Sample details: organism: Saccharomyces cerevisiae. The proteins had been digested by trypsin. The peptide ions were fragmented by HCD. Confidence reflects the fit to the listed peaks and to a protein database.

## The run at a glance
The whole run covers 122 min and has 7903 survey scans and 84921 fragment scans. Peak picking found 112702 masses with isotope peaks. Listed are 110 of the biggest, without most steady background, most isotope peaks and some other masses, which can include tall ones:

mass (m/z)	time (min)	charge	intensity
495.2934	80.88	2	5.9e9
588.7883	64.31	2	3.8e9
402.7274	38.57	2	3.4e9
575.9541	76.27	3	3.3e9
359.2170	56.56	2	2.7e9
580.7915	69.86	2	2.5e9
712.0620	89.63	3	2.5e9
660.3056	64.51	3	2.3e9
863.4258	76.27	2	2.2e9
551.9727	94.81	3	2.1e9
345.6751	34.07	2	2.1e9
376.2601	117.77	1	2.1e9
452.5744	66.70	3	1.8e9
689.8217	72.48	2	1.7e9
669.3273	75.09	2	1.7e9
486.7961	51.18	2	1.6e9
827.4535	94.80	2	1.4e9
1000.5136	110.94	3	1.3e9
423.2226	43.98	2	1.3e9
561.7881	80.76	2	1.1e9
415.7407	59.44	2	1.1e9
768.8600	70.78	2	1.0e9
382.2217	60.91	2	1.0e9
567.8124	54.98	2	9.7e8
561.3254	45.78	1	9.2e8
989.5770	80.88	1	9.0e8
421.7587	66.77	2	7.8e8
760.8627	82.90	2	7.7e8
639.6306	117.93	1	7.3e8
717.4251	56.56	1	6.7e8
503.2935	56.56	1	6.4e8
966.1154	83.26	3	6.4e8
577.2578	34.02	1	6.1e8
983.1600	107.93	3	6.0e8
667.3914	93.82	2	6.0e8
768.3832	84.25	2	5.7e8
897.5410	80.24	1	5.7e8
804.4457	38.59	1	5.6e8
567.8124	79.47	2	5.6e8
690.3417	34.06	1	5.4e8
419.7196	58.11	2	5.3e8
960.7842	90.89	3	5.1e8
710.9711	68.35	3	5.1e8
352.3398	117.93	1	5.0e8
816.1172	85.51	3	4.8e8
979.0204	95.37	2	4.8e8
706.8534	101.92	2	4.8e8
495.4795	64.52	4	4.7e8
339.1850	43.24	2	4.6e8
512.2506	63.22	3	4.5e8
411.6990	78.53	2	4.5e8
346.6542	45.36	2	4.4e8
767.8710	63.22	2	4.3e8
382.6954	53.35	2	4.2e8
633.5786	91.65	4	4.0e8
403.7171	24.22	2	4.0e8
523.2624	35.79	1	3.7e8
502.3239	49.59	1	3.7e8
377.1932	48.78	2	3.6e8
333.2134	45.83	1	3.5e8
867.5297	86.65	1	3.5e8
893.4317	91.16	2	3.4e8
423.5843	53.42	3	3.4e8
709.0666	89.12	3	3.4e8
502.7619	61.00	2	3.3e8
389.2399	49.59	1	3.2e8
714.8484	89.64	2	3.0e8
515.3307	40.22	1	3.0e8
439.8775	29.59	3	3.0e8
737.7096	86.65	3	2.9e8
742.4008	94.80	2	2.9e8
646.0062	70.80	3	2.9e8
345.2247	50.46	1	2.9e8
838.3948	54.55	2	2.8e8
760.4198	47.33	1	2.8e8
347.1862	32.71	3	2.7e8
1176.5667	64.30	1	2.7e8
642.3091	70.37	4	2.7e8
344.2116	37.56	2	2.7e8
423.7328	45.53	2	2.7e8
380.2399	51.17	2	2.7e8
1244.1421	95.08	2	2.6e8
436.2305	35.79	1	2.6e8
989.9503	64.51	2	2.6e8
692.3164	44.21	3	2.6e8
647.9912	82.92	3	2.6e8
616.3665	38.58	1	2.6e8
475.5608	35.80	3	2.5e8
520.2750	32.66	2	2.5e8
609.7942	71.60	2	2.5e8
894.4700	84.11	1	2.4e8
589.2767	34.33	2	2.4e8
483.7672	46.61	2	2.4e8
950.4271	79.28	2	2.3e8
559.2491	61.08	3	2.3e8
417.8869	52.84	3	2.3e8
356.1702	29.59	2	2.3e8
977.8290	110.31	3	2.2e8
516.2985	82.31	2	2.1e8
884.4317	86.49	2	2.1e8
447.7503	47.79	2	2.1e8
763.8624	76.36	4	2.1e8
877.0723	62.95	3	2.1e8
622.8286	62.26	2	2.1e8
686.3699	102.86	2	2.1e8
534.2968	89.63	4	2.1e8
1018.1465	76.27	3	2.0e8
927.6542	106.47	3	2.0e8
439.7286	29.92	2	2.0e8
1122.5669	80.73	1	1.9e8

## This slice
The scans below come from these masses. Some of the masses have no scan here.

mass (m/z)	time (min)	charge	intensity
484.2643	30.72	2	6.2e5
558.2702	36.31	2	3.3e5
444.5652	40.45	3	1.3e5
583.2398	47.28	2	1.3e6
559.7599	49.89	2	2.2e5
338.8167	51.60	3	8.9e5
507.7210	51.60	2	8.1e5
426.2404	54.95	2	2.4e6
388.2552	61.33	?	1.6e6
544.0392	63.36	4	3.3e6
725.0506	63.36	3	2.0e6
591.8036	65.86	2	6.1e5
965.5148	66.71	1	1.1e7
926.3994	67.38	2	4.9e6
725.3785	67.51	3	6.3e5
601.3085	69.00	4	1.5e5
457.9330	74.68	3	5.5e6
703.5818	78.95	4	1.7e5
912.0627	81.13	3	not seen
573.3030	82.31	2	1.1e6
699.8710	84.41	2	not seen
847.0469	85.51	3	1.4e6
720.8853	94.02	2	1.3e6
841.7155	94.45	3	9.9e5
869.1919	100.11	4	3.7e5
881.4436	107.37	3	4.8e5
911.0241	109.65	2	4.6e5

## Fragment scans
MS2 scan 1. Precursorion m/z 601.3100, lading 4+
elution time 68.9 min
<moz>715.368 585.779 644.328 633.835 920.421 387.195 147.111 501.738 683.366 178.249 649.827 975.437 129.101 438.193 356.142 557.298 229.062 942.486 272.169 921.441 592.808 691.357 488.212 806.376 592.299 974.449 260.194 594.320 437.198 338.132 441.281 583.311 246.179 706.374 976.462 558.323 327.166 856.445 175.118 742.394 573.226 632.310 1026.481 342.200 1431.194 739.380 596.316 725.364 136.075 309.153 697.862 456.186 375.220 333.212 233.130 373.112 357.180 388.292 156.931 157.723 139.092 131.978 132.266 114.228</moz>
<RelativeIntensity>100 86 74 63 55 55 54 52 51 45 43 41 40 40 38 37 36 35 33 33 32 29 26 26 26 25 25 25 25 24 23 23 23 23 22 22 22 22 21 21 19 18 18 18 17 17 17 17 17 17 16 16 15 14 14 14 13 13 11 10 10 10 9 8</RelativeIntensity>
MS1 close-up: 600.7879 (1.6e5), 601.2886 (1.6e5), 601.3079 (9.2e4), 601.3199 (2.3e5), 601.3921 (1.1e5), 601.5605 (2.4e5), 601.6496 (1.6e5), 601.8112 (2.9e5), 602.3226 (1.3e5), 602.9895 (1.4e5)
Match: KQAIETANKADQLANDTENSLK
Probability: 0.90
Assignments: [(147.111, "y1"), (260.194, "y2"), (691.357, "y6"), (806.376, "y7"), (920.421, "y8"), (441.281, "b4"), (742.394, "b7"), (856.445, "b8"), (649.827, "b12(2+)"), (706.374, "b13(2+)"), (129.101, "y1-H2O"), (697.862, "b13-NH3(2+)")]

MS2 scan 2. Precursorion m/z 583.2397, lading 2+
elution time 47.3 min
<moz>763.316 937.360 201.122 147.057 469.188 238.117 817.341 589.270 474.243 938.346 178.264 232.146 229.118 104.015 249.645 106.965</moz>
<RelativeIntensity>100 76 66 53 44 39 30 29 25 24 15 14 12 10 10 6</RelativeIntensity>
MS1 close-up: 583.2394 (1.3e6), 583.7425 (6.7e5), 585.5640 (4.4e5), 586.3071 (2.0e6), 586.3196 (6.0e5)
Match: DLC[+71.0371]C[+71.0371]DNQGR
Probability: 0.90
Assignments: [(474.243, "y4"), (589.270, "y5"), (763.316, "y6"), (937.360, "y7"), (469.188, "y7(2+)"), (229.118, "b2"), (201.122, "a2")]

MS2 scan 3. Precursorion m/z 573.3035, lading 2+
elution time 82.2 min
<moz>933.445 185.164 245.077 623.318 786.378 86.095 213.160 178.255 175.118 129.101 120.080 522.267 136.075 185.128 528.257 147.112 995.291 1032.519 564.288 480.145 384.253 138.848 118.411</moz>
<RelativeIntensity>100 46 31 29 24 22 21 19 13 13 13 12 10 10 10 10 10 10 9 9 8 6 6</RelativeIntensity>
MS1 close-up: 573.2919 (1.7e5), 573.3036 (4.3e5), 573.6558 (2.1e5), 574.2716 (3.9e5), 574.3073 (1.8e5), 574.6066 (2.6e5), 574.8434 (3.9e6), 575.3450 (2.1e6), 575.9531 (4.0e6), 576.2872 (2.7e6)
Match: IVFYTSPYR
Probability: 0.99
Assignments: [(175.118, "y1"), (522.267, "y4"), (623.318, "y5"), (786.378, "y6"), (933.445, "y7"), (1032.519, "y8"), (213.160, "b2"), (185.164, "a2"), (564.288, "precursor-H2O(2+)"), (86.095, "L/I immonium"), (120.080, "F immonium"), (136.075, "Y immonium")]

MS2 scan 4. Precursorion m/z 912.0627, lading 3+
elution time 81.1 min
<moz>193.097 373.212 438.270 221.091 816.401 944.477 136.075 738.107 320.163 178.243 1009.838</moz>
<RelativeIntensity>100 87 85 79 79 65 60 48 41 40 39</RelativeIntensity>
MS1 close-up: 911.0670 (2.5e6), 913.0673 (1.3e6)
Match: GYVTDMQHYQEM[+15.9949]YQQSINEPEK
Probability: 0.40
Could also be: GYVTDM[+15.9949]QHYQEMYQQSINEPEK (confidence 0.20)
Localization is not certain.
Assignments, assuming the first: [(373.212, "y3"), (816.401, "y7"), (944.477, "y8"), (221.091, "b2"), (320.163, "b3"), (193.097, "a2"), (136.075, "Y immonium")]

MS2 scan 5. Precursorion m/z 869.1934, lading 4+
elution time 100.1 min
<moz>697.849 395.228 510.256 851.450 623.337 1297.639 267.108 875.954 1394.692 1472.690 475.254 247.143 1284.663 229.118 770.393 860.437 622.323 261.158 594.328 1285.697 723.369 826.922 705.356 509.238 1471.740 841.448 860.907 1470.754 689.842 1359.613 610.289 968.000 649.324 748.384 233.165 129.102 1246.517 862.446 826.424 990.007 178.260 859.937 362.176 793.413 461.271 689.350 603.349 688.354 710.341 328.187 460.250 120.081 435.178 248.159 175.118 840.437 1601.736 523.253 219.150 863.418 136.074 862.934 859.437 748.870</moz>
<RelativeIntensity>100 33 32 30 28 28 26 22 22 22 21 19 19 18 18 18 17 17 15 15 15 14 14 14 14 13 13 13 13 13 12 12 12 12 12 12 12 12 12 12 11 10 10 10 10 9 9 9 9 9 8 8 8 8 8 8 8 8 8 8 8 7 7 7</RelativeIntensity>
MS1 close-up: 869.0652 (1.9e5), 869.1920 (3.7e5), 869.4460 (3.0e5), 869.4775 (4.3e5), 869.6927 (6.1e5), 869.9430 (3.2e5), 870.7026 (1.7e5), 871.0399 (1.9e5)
Match: FLKDVDWDKLDYLVIDTPPGTSDEHISINK
Probability: 0.90
Assignments: [(461.271, "y4"), (1297.639, "y12"), (649.324, "y12(2+)"), (1394.692, "y13"), (697.849, "y13(2+)"), (748.384, "y14(2+)"), (261.158, "b2"), (603.349, "b5"), (688.354, "b11(2+)"), (826.424, "b13(2+)"), (875.954, "b14(2+)"), (990.007, "b16(2+)"), (840.437, "b22(3+)"), (129.102, "y1-H2O"), (622.323, "b10-NH3(2+)"), (233.165, "a2"), (328.187, "int. VID"), (120.081, "F immonium"), (136.074, "Y immonium"), (826.922, "b13(2+) isotope")]

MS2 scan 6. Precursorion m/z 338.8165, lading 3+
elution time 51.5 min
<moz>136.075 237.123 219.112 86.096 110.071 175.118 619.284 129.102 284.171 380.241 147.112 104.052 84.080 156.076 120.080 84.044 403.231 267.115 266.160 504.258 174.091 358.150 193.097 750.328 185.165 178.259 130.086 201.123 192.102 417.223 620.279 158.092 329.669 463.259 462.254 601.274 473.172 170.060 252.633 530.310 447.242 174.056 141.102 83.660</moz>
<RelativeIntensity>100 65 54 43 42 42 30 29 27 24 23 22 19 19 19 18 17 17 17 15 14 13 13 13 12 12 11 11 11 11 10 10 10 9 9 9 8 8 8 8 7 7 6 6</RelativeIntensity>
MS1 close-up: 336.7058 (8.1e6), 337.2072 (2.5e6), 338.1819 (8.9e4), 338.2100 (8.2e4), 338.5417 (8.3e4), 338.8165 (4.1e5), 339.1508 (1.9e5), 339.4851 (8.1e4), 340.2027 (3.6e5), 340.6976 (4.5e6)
Match: TYMDGYHK
Probability: 0.99
Assignments: [(147.112, "y1"), (284.171, "y2"), (447.242, "y3"), (504.258, "y4"), (252.633, "y4(2+)"), (619.284, "y5"), (750.328, "y6"), (129.102, "y1-H2O"), (130.086, "y1-NH3"), (266.160, "y2-H2O"), (601.274, "y5-H2O"), (237.123, "a2"), (358.150, "int. GYH"), (84.080, "K-NH3 immonium"), (104.052, "M immonium"), (110.071, "H immonium"), (136.075, "Y immonium")]

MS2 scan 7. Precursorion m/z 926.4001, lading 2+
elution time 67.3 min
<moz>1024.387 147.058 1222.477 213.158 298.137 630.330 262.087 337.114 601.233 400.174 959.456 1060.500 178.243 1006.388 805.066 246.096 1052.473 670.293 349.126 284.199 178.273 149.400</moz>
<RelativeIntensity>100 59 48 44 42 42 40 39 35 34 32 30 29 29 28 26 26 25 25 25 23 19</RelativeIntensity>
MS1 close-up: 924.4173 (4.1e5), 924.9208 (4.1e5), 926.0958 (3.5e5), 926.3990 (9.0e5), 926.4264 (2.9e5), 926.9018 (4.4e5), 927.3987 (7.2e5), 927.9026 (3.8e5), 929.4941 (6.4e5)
Match: VIAC[+71.0371]TAPTPEAC[+71.0371]ESC[+71.0371]SG
Probability: 0.90
Assignments: [(337.114, "y3"), (1024.387, "y9"), (1222.477, "y11"), (213.158, "b2"), (284.199, "b3"), (630.330, "b6"), (601.233, "int. PEAC[+71.0371]E"), (670.293, "int. PTPEAC[+71.0371]")]

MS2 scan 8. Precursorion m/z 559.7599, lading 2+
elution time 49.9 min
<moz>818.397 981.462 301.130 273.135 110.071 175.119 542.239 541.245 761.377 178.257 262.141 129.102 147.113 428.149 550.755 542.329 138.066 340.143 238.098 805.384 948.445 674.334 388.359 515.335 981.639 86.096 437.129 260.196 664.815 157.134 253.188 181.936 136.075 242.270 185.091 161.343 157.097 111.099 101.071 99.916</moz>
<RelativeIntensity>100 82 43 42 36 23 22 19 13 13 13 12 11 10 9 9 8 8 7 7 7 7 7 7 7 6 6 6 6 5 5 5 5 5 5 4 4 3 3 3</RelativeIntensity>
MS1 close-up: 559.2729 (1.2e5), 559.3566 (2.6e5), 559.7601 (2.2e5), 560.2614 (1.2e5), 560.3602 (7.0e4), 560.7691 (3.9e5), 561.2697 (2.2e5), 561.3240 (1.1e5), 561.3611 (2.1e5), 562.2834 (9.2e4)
Match: HYGSWQGQR
Probability: 0.99
Assignments: [(175.119, "y1"), (674.334, "y5"), (761.377, "y6"), (818.397, "y7"), (981.462, "y8"), (301.130, "b2"), (340.143, "b3-H2O"), (273.135, "a2"), (550.755, "precursor-H2O(2+)"), (101.071, "Q immonium"), (110.071, "H immonium"), (136.075, "Y immonium")]

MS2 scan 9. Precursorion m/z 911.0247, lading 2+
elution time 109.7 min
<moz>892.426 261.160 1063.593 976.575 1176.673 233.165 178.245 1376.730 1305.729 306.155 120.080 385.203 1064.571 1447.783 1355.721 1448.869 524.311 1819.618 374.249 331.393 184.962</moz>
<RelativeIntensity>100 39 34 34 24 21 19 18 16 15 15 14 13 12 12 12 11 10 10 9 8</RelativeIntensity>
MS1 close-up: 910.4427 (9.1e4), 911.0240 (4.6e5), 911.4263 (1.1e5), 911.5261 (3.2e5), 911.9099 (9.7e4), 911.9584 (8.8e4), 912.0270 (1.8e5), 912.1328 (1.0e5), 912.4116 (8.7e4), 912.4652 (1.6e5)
Match: FLLAAELSPELITYIK
Probability: 0.90
Assignments: [(524.311, "y4"), (976.575, "y8"), (1063.593, "y9"), (1176.673, "y10"), (1305.729, "y11"), (1447.783, "y13"), (261.160, "b2"), (374.249, "b3"), (233.165, "a2"), (120.080, "F immonium")]

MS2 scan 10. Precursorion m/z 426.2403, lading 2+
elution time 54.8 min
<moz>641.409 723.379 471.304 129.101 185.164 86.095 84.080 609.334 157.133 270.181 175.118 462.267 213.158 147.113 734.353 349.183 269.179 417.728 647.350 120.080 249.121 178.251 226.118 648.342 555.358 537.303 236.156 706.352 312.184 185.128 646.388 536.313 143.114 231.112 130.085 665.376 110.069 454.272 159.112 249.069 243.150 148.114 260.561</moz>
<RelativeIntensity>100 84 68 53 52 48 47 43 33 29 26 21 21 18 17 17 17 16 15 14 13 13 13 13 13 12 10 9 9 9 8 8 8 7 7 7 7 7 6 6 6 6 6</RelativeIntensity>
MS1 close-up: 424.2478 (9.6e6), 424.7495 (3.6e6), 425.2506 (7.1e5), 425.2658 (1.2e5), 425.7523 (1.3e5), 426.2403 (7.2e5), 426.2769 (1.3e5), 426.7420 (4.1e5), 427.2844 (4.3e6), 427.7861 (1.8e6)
Match: KNFLSSR
Probability: 0.99
Assignments: [(175.118, "y1"), (349.183, "y3"), (462.267, "y4"), (609.334, "y5"), (723.379, "y6"), (706.352, "y6-NH3"), (226.118, "b2-NH3"), (417.728, "precursor-NH3(2+)"), (84.080, "K-NH3 immonium"), (86.095, "L/I immonium"), (120.080, "F immonium")]

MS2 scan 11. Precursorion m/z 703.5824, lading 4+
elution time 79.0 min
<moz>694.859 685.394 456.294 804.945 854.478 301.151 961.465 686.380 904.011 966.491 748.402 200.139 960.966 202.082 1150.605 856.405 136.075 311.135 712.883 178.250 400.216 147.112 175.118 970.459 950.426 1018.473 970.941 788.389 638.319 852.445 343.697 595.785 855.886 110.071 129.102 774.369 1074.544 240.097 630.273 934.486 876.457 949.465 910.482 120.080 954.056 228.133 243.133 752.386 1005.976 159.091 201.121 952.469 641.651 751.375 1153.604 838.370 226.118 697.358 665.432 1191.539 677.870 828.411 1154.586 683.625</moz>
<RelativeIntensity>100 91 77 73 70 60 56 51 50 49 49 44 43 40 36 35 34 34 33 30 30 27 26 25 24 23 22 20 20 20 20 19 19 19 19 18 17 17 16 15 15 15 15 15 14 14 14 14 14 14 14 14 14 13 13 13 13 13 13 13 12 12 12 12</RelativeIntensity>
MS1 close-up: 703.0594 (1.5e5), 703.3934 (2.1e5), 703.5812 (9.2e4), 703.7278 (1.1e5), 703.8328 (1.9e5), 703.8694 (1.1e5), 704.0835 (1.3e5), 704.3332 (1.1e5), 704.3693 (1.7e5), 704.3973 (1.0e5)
Match: NLSTM[+15.9949]NVDPLYSSYHYSHPTLAER
Probability: 0.90
Assignments: [(175.118, "y1"), (686.380, "y6"), (343.697, "y6(2+)"), (910.482, "y8"), (774.369, "y13(2+)"), (855.886, "y14(2+)"), (960.966, "y16(2+)"), (1018.473, "y17(2+)"), (228.133, "b2"), (952.469, "y16-NH3(2+)"), (200.139, "a2"), (110.071, "H immonium"), (136.075, "Y immonium"), (961.465, "y16(2+) isotope")]

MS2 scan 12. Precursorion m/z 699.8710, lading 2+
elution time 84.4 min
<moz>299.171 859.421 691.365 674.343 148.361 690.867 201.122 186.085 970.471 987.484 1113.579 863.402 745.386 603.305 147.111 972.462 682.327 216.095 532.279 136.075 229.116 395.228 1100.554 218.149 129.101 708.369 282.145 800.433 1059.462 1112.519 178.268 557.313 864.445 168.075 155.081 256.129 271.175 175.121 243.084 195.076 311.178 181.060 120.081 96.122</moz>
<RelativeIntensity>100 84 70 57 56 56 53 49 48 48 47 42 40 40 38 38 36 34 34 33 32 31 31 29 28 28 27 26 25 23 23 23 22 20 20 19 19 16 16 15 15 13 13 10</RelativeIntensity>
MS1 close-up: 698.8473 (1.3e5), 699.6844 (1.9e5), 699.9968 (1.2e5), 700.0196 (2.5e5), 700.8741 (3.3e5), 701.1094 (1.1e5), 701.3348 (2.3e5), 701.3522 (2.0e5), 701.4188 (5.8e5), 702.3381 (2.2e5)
Match: QGLLQNAAANAEAK
Probability: 0.99
Assignments: [(147.111, "y1"), (218.149, "y2"), (532.279, "y5"), (603.305, "y6"), (674.343, "y7"), (745.386, "y8"), (859.421, "y9"), (987.484, "y10"), (1100.554, "y11"), (186.085, "b2"), (299.171, "b3"), (129.101, "y1-H2O"), (201.122, "y2-NH3"), (970.471, "y10-NH3"), (168.075, "b2-H2O"), (282.145, "b3-NH3"), (395.228, "b4-NH3"), (708.369, "b7-NH3"), (271.175, "a3"), (690.867, "precursor-H2O(2+)"), (691.365, "precursor-NH3(2+)")]

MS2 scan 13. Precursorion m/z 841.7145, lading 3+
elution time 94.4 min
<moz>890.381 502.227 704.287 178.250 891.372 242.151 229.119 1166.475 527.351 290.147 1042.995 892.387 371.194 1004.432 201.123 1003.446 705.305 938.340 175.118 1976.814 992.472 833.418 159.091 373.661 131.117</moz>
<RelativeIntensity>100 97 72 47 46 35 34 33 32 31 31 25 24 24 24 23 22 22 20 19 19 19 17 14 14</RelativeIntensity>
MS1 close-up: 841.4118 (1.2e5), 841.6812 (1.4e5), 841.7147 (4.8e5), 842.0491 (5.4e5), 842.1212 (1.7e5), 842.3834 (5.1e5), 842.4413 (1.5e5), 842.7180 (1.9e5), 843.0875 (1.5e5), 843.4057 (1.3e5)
Match: IQEVPHEGPMC[+71.0371]DLLWSDPDDR
Probability: 0.75
Could also be: LQEVPHEGPMC[+71.0371]DLLWSDPDDR (confidence 0.15)
I/L variants: identical fragment masses.
Assignments, assuming the first: [(175.118, "y1"), (290.147, "y2"), (502.227, "y4"), (704.287, "y6"), (1003.446, "y8"), (242.151, "b2"), (371.194, "b3"), (833.418, "b7"), (201.123, "int. EV-CO"), (229.119, "int. EV"), (159.091, "W immonium")]

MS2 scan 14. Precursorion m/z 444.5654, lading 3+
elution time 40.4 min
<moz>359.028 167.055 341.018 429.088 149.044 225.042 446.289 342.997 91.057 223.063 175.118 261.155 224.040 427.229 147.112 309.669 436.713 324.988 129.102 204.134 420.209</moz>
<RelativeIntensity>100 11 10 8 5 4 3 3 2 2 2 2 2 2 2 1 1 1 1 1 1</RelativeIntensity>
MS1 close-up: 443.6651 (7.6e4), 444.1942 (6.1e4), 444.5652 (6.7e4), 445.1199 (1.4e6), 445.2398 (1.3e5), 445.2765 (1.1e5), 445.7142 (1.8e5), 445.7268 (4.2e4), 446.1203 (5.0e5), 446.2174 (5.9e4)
Match: DKDHPNTLHVR
Probability: 0.60
Assignments: [(175.118, "y1")]

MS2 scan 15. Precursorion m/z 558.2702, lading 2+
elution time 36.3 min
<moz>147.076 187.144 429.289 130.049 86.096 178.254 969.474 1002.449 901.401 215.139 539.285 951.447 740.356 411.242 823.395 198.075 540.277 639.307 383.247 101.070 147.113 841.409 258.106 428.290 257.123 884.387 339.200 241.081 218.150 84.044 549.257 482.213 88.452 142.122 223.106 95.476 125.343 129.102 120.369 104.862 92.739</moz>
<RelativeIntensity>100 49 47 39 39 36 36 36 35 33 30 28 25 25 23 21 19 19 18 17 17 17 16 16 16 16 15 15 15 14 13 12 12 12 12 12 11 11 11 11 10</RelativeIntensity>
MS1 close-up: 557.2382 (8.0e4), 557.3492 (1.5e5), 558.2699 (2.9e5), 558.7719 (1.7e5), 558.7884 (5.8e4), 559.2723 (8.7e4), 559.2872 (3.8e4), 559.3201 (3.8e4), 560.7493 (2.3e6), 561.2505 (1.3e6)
Match: ITTEHGTTQQ
Probability: 0.99
Assignments: [(147.076, "y1"), (901.401, "y8"), (1002.449, "y9"), (215.139, "b2"), (639.307, "b6"), (740.356, "b7"), (841.409, "b8"), (969.474, "b9"), (130.049, "y1-NH3"), (257.123, "y2-H2O"), (258.106, "y2-NH3"), (823.395, "b8-H2O"), (951.447, "b9-H2O"), (187.144, "a2"), (549.257, "precursor-H2O(2+)"), (84.044, "E-H2O immonium"), (86.096, "L/I immonium"), (101.070, "Q immonium")]

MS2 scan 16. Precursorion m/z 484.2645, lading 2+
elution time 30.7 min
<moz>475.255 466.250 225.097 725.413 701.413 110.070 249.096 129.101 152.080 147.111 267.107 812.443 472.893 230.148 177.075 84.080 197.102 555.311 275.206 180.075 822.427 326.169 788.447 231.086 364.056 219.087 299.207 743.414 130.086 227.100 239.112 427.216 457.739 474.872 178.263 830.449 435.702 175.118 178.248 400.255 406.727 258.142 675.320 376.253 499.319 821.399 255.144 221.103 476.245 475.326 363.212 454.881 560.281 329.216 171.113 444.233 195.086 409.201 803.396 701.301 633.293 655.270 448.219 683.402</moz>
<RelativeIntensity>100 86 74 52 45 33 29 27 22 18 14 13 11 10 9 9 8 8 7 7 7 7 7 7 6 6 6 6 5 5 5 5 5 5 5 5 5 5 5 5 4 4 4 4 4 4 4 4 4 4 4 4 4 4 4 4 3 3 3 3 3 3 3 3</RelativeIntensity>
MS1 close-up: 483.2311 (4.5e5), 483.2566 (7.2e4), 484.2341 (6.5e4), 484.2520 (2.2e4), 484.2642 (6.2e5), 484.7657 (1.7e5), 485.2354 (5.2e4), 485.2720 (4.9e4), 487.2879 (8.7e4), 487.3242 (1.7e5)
Match: [+42.0106]-HSPEVTKK
Probability: 0.85
Assignments: [(147.111, "y1"), (275.206, "y2"), (376.253, "y3"), (475.326, "y4"), (701.413, "y6"), (788.447, "y7"), (180.075, "b1"), (267.107, "b2"), (821.399, "b7"), (129.101, "y1-H2O"), (130.086, "y1-NH3"), (683.402, "y6-H2O"), (249.096, "b2-H2O"), (803.396, "b7-H2O"), (152.080, "a1"), (239.112, "a2"), (475.255, "precursor-H2O(2+)"), (227.100, "int. PE"), (230.148, "int. TK"), (326.169, "int. PEV"), (329.216, "int. VTK"), (427.216, "int. PEVT"), (555.311, "int. PEVTK"), (84.080, "K-NH3 immonium"), (110.070, "H immonium")]

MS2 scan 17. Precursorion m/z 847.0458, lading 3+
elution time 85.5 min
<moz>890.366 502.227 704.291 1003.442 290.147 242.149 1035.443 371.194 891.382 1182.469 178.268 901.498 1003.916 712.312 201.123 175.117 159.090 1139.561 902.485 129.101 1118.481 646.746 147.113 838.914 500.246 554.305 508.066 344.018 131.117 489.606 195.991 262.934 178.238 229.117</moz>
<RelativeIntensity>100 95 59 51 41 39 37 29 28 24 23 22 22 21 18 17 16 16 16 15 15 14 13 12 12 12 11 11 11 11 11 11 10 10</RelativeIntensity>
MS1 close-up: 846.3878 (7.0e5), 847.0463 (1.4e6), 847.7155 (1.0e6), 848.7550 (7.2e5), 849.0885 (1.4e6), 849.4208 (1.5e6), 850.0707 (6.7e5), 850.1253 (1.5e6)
Match: IQEVPHEGPM[+15.9949]C[+71.0371]DLLWSDPDDR
Probability: 0.75
Could also be: LQEVPHEGPM[+15.9949]C[+71.0371]DLLWSDPDDR (confidence 0.15)
I/L variants: identical fragment masses.
Assignments, assuming the first: [(175.117, "y1"), (290.147, "y2"), (502.227, "y4"), (704.291, "y6"), (890.366, "y7"), (1003.442, "y8"), (1035.443, "y17(2+)"), (242.149, "b2"), (371.194, "b3"), (712.312, "b12(2+)"), (201.123, "int. EV-CO"), (229.117, "int. EV"), (159.090, "W immonium")]

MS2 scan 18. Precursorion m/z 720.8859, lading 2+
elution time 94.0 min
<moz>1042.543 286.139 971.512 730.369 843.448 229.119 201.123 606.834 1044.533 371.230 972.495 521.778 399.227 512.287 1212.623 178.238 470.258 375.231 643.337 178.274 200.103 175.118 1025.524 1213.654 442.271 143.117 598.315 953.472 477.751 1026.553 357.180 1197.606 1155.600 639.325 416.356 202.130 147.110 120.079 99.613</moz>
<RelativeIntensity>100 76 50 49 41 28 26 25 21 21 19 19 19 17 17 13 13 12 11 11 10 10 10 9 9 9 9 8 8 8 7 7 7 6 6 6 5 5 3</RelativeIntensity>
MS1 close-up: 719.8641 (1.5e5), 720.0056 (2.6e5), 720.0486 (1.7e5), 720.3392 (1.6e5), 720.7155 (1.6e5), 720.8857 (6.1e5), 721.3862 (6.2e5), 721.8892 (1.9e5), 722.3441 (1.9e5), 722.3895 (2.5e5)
Match: DLGIAQLSMHSIR
Probability: 0.99
Assignments: [(175.118, "y1"), (375.231, "y3"), (512.287, "y4"), (643.337, "y5"), (730.369, "y6"), (843.448, "y7"), (971.512, "y8"), (1042.543, "y9"), (521.778, "y9(2+)"), (606.834, "y11(2+)"), (229.119, "b2"), (286.139, "b3"), (399.227, "b4"), (470.258, "b5"), (598.315, "b6"), (357.180, "y6-NH3(2+)"), (477.751, "y8-NH3(2+)"), (1025.524, "y9-NH3"), (201.123, "a2"), (371.230, "a4"), (200.103, "int. AQ")]

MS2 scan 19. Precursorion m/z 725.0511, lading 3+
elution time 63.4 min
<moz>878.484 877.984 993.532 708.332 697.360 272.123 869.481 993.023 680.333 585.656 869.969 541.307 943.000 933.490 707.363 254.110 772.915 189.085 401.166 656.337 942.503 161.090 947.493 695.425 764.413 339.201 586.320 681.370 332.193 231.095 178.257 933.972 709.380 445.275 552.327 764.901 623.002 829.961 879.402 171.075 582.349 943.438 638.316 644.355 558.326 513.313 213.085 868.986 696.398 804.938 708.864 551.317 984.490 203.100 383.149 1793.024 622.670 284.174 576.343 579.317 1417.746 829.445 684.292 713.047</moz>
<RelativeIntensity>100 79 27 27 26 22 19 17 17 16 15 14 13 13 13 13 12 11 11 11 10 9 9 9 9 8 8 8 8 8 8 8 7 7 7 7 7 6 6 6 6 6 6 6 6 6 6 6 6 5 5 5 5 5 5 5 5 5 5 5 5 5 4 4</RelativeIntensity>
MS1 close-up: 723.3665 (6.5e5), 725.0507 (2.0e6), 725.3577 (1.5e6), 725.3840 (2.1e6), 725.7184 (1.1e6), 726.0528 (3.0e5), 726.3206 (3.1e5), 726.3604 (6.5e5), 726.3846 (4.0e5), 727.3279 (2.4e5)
Match: STTEPIQLNNKHDLHLGQK
Probability: 0.99
Assignments: [(332.193, "y3"), (445.275, "y4"), (695.425, "y6"), (947.493, "y8"), (772.915, "y13(2+)"), (829.445, "y14(2+)"), (877.984, "y15(2+)"), (942.503, "y16(2+)"), (993.023, "y17(2+)"), (189.085, "b2"), (984.490, "b9"), (586.320, "y10-H2O(2+)"), (764.413, "y13-NH3(2+)"), (868.986, "y15-H2O(2+)"), (869.481, "y15-NH3(2+)"), (933.490, "y16-H2O(2+)"), (171.075, "b2-H2O"), (272.123, "b3-H2O"), (401.166, "b4-H2O"), (161.090, "a2"), (339.201, "int. PIQ"), (878.484, "y15(2+) isotope"), (943.000, "y16(2+) isotope"), (993.532, "y17(2+) isotope")]

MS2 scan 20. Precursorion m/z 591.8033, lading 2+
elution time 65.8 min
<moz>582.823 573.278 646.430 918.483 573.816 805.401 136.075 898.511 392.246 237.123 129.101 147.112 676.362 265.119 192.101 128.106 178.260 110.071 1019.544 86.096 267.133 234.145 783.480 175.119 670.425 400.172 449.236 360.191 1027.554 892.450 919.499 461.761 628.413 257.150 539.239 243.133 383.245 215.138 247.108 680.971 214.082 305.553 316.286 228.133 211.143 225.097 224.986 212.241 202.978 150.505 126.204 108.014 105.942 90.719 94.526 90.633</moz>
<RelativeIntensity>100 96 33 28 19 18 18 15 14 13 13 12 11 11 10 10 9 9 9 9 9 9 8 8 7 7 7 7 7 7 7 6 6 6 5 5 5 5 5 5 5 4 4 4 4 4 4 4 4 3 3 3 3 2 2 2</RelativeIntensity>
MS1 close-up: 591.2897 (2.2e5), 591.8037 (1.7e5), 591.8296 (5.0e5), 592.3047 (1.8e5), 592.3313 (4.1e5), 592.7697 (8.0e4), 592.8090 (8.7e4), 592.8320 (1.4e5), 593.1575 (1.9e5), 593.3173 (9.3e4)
Match: YTIENINSTK
Probability: 0.99
Assignments: [(147.112, "y1"), (449.236, "y4"), (676.362, "y6"), (805.401, "y7"), (918.483, "y8"), (1019.544, "y9"), (265.119, "b2"), (129.101, "y1-H2O"), (247.108, "b2-H2O"), (360.191, "b3-H2O"), (237.123, "a2"), (86.096, "L/I immonium"), (136.075, "Y immonium")]

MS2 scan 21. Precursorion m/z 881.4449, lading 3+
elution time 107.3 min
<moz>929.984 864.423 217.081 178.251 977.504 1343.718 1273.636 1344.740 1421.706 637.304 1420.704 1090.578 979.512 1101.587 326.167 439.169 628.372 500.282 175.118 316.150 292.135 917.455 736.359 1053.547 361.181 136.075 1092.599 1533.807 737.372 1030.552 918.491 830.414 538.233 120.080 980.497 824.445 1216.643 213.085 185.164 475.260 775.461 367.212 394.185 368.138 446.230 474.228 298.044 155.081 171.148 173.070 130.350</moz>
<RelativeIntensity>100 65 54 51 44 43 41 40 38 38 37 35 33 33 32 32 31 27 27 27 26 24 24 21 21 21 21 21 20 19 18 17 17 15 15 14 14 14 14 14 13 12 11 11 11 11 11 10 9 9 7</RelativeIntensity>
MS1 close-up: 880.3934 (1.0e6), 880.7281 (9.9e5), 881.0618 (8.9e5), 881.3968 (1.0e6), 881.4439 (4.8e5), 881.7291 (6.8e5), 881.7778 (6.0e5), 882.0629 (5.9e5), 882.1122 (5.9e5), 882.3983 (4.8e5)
Match: AGYM[+15.9949]VFVPDILFGDAISSDKPIDR
Probability: 0.99
Assignments: [(175.118, "y1"), (500.282, "y4"), (628.372, "y5"), (1030.552, "y9"), (1101.587, "y10"), (1273.636, "y12"), (1420.704, "y13"), (929.984, "y17(2+)"), (979.512, "y18(2+)"), (538.233, "b5"), (120.080, "F immonium"), (136.075, "Y immonium"), (1421.706, "y13 isotope")]

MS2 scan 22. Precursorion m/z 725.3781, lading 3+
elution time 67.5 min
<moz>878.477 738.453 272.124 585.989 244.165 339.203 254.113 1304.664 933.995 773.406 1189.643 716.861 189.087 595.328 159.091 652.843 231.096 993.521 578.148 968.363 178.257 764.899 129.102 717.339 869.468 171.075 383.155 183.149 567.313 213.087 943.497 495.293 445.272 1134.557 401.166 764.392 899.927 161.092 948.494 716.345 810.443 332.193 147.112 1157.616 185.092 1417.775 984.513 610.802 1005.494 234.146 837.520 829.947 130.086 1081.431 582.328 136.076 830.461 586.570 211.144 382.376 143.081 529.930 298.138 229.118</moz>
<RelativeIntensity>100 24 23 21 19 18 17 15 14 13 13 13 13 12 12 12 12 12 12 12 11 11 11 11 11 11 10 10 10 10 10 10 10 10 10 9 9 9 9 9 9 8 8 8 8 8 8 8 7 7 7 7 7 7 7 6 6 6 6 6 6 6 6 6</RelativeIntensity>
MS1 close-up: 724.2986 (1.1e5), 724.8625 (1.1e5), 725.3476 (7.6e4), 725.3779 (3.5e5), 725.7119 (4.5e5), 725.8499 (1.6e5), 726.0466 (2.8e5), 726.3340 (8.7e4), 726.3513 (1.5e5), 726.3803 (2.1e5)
Against scan 19, this peptide measures about 0.98 Da heavier. Recurring here: that scan's b2, y3 and y4. Moved by the same mass, divided by the ion's charge: scan 19's y13(2+) to 773.406, y14(2+) to 829.947, y15(2+) to 878.477, y17(2+) to 993.521.
Match: STTEPIQLN[+0.9840]NKHDLHLGQK
Probability: 0.95
Assignments: [(147.112, "y1"), (332.193, "y3"), (445.272, "y4"), (582.328, "y5"), (810.443, "y7"), (1189.643, "y10"), (595.328, "y10(2+)"), (1304.664, "y11"), (652.843, "y11(2+)"), (1417.775, "y12"), (773.406, "y13(2+)"), (829.947, "y14(2+)"), (878.477, "y15(2+)"), (993.521, "y17(2+)"), (189.087, "b2"), (129.102, "y1-H2O"), (130.086, "y1-NH3"), (764.392, "y13-H2O(2+)"), (764.899, "y13-NH3(2+)"), (869.468, "y15-H2O(2+)"), (933.995, "y16-H2O(2+)"), (984.513, "y17-H2O(2+)"), (171.075, "b2-H2O"), (272.124, "b3-H2O"), (401.166, "b4-H2O"), (1005.494, "b18-H2O(2+)"), (161.092, "a2"), (183.149, "int. PI-CO"), (211.144, "int. PI"), (213.087, "int. TE-H2O"), (229.118, "int. LN[+0.9840]"), (231.096, "int. TE"), (339.203, "int. PIQ"), (567.313, "int. PIQLN[+0.9840]")]

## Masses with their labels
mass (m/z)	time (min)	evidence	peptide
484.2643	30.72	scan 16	[+42.0106]-HSPEVTKK
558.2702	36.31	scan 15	ITTEHGTTQQ
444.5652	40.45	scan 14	DKDHPNTLHVR (uncertain)
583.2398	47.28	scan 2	DLC[+71.0371]C[+71.0371]DNQGR
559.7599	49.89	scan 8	HYGSWQGQR
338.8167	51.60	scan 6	TYMDGYHK
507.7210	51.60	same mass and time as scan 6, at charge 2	TYMDGYHK
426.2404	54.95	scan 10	KNFLSSR
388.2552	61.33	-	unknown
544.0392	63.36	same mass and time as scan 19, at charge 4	STTEPIQLNNKHDLHLGQK
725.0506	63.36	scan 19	STTEPIQLNNKHDLHLGQK
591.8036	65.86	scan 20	YTIENINSTK
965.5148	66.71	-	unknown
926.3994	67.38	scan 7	VIAC[+71.0371]TAPTPEAC[+71.0371]ESC[+71.0371]SG
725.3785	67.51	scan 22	STTEPIQLN[+0.9840]NKHDLHLGQK
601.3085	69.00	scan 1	KQAIETANKADQLANDTENSLK
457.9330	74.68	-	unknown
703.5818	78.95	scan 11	NLSTM[+15.9949]NVDPLYSSYHYSHPTLAER
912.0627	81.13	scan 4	GYVTDMQHYQEM[+15.9949]YQQSINEPEK (only a guess)
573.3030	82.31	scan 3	IVFYTSPYR
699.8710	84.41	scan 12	QGLLQNAAANAEAK
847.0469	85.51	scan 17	IQEVPHEGPM[+15.9949]C[+71.0371]DLLWSDPDDR (I or L uncertain)
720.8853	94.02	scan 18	DLGIAQLSMHSIR
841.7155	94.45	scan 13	IQEVPHEGPMC[+71.0371]DLLWSDPDDR (I or L uncertain)
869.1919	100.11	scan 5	FLKDVDWDKLDYLVIDTPPGTSDEHISINK
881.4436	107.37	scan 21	AGYM[+15.9949]VFVPDILFGDAISSDKPIDR
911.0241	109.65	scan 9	FLLAAELSPELITYIK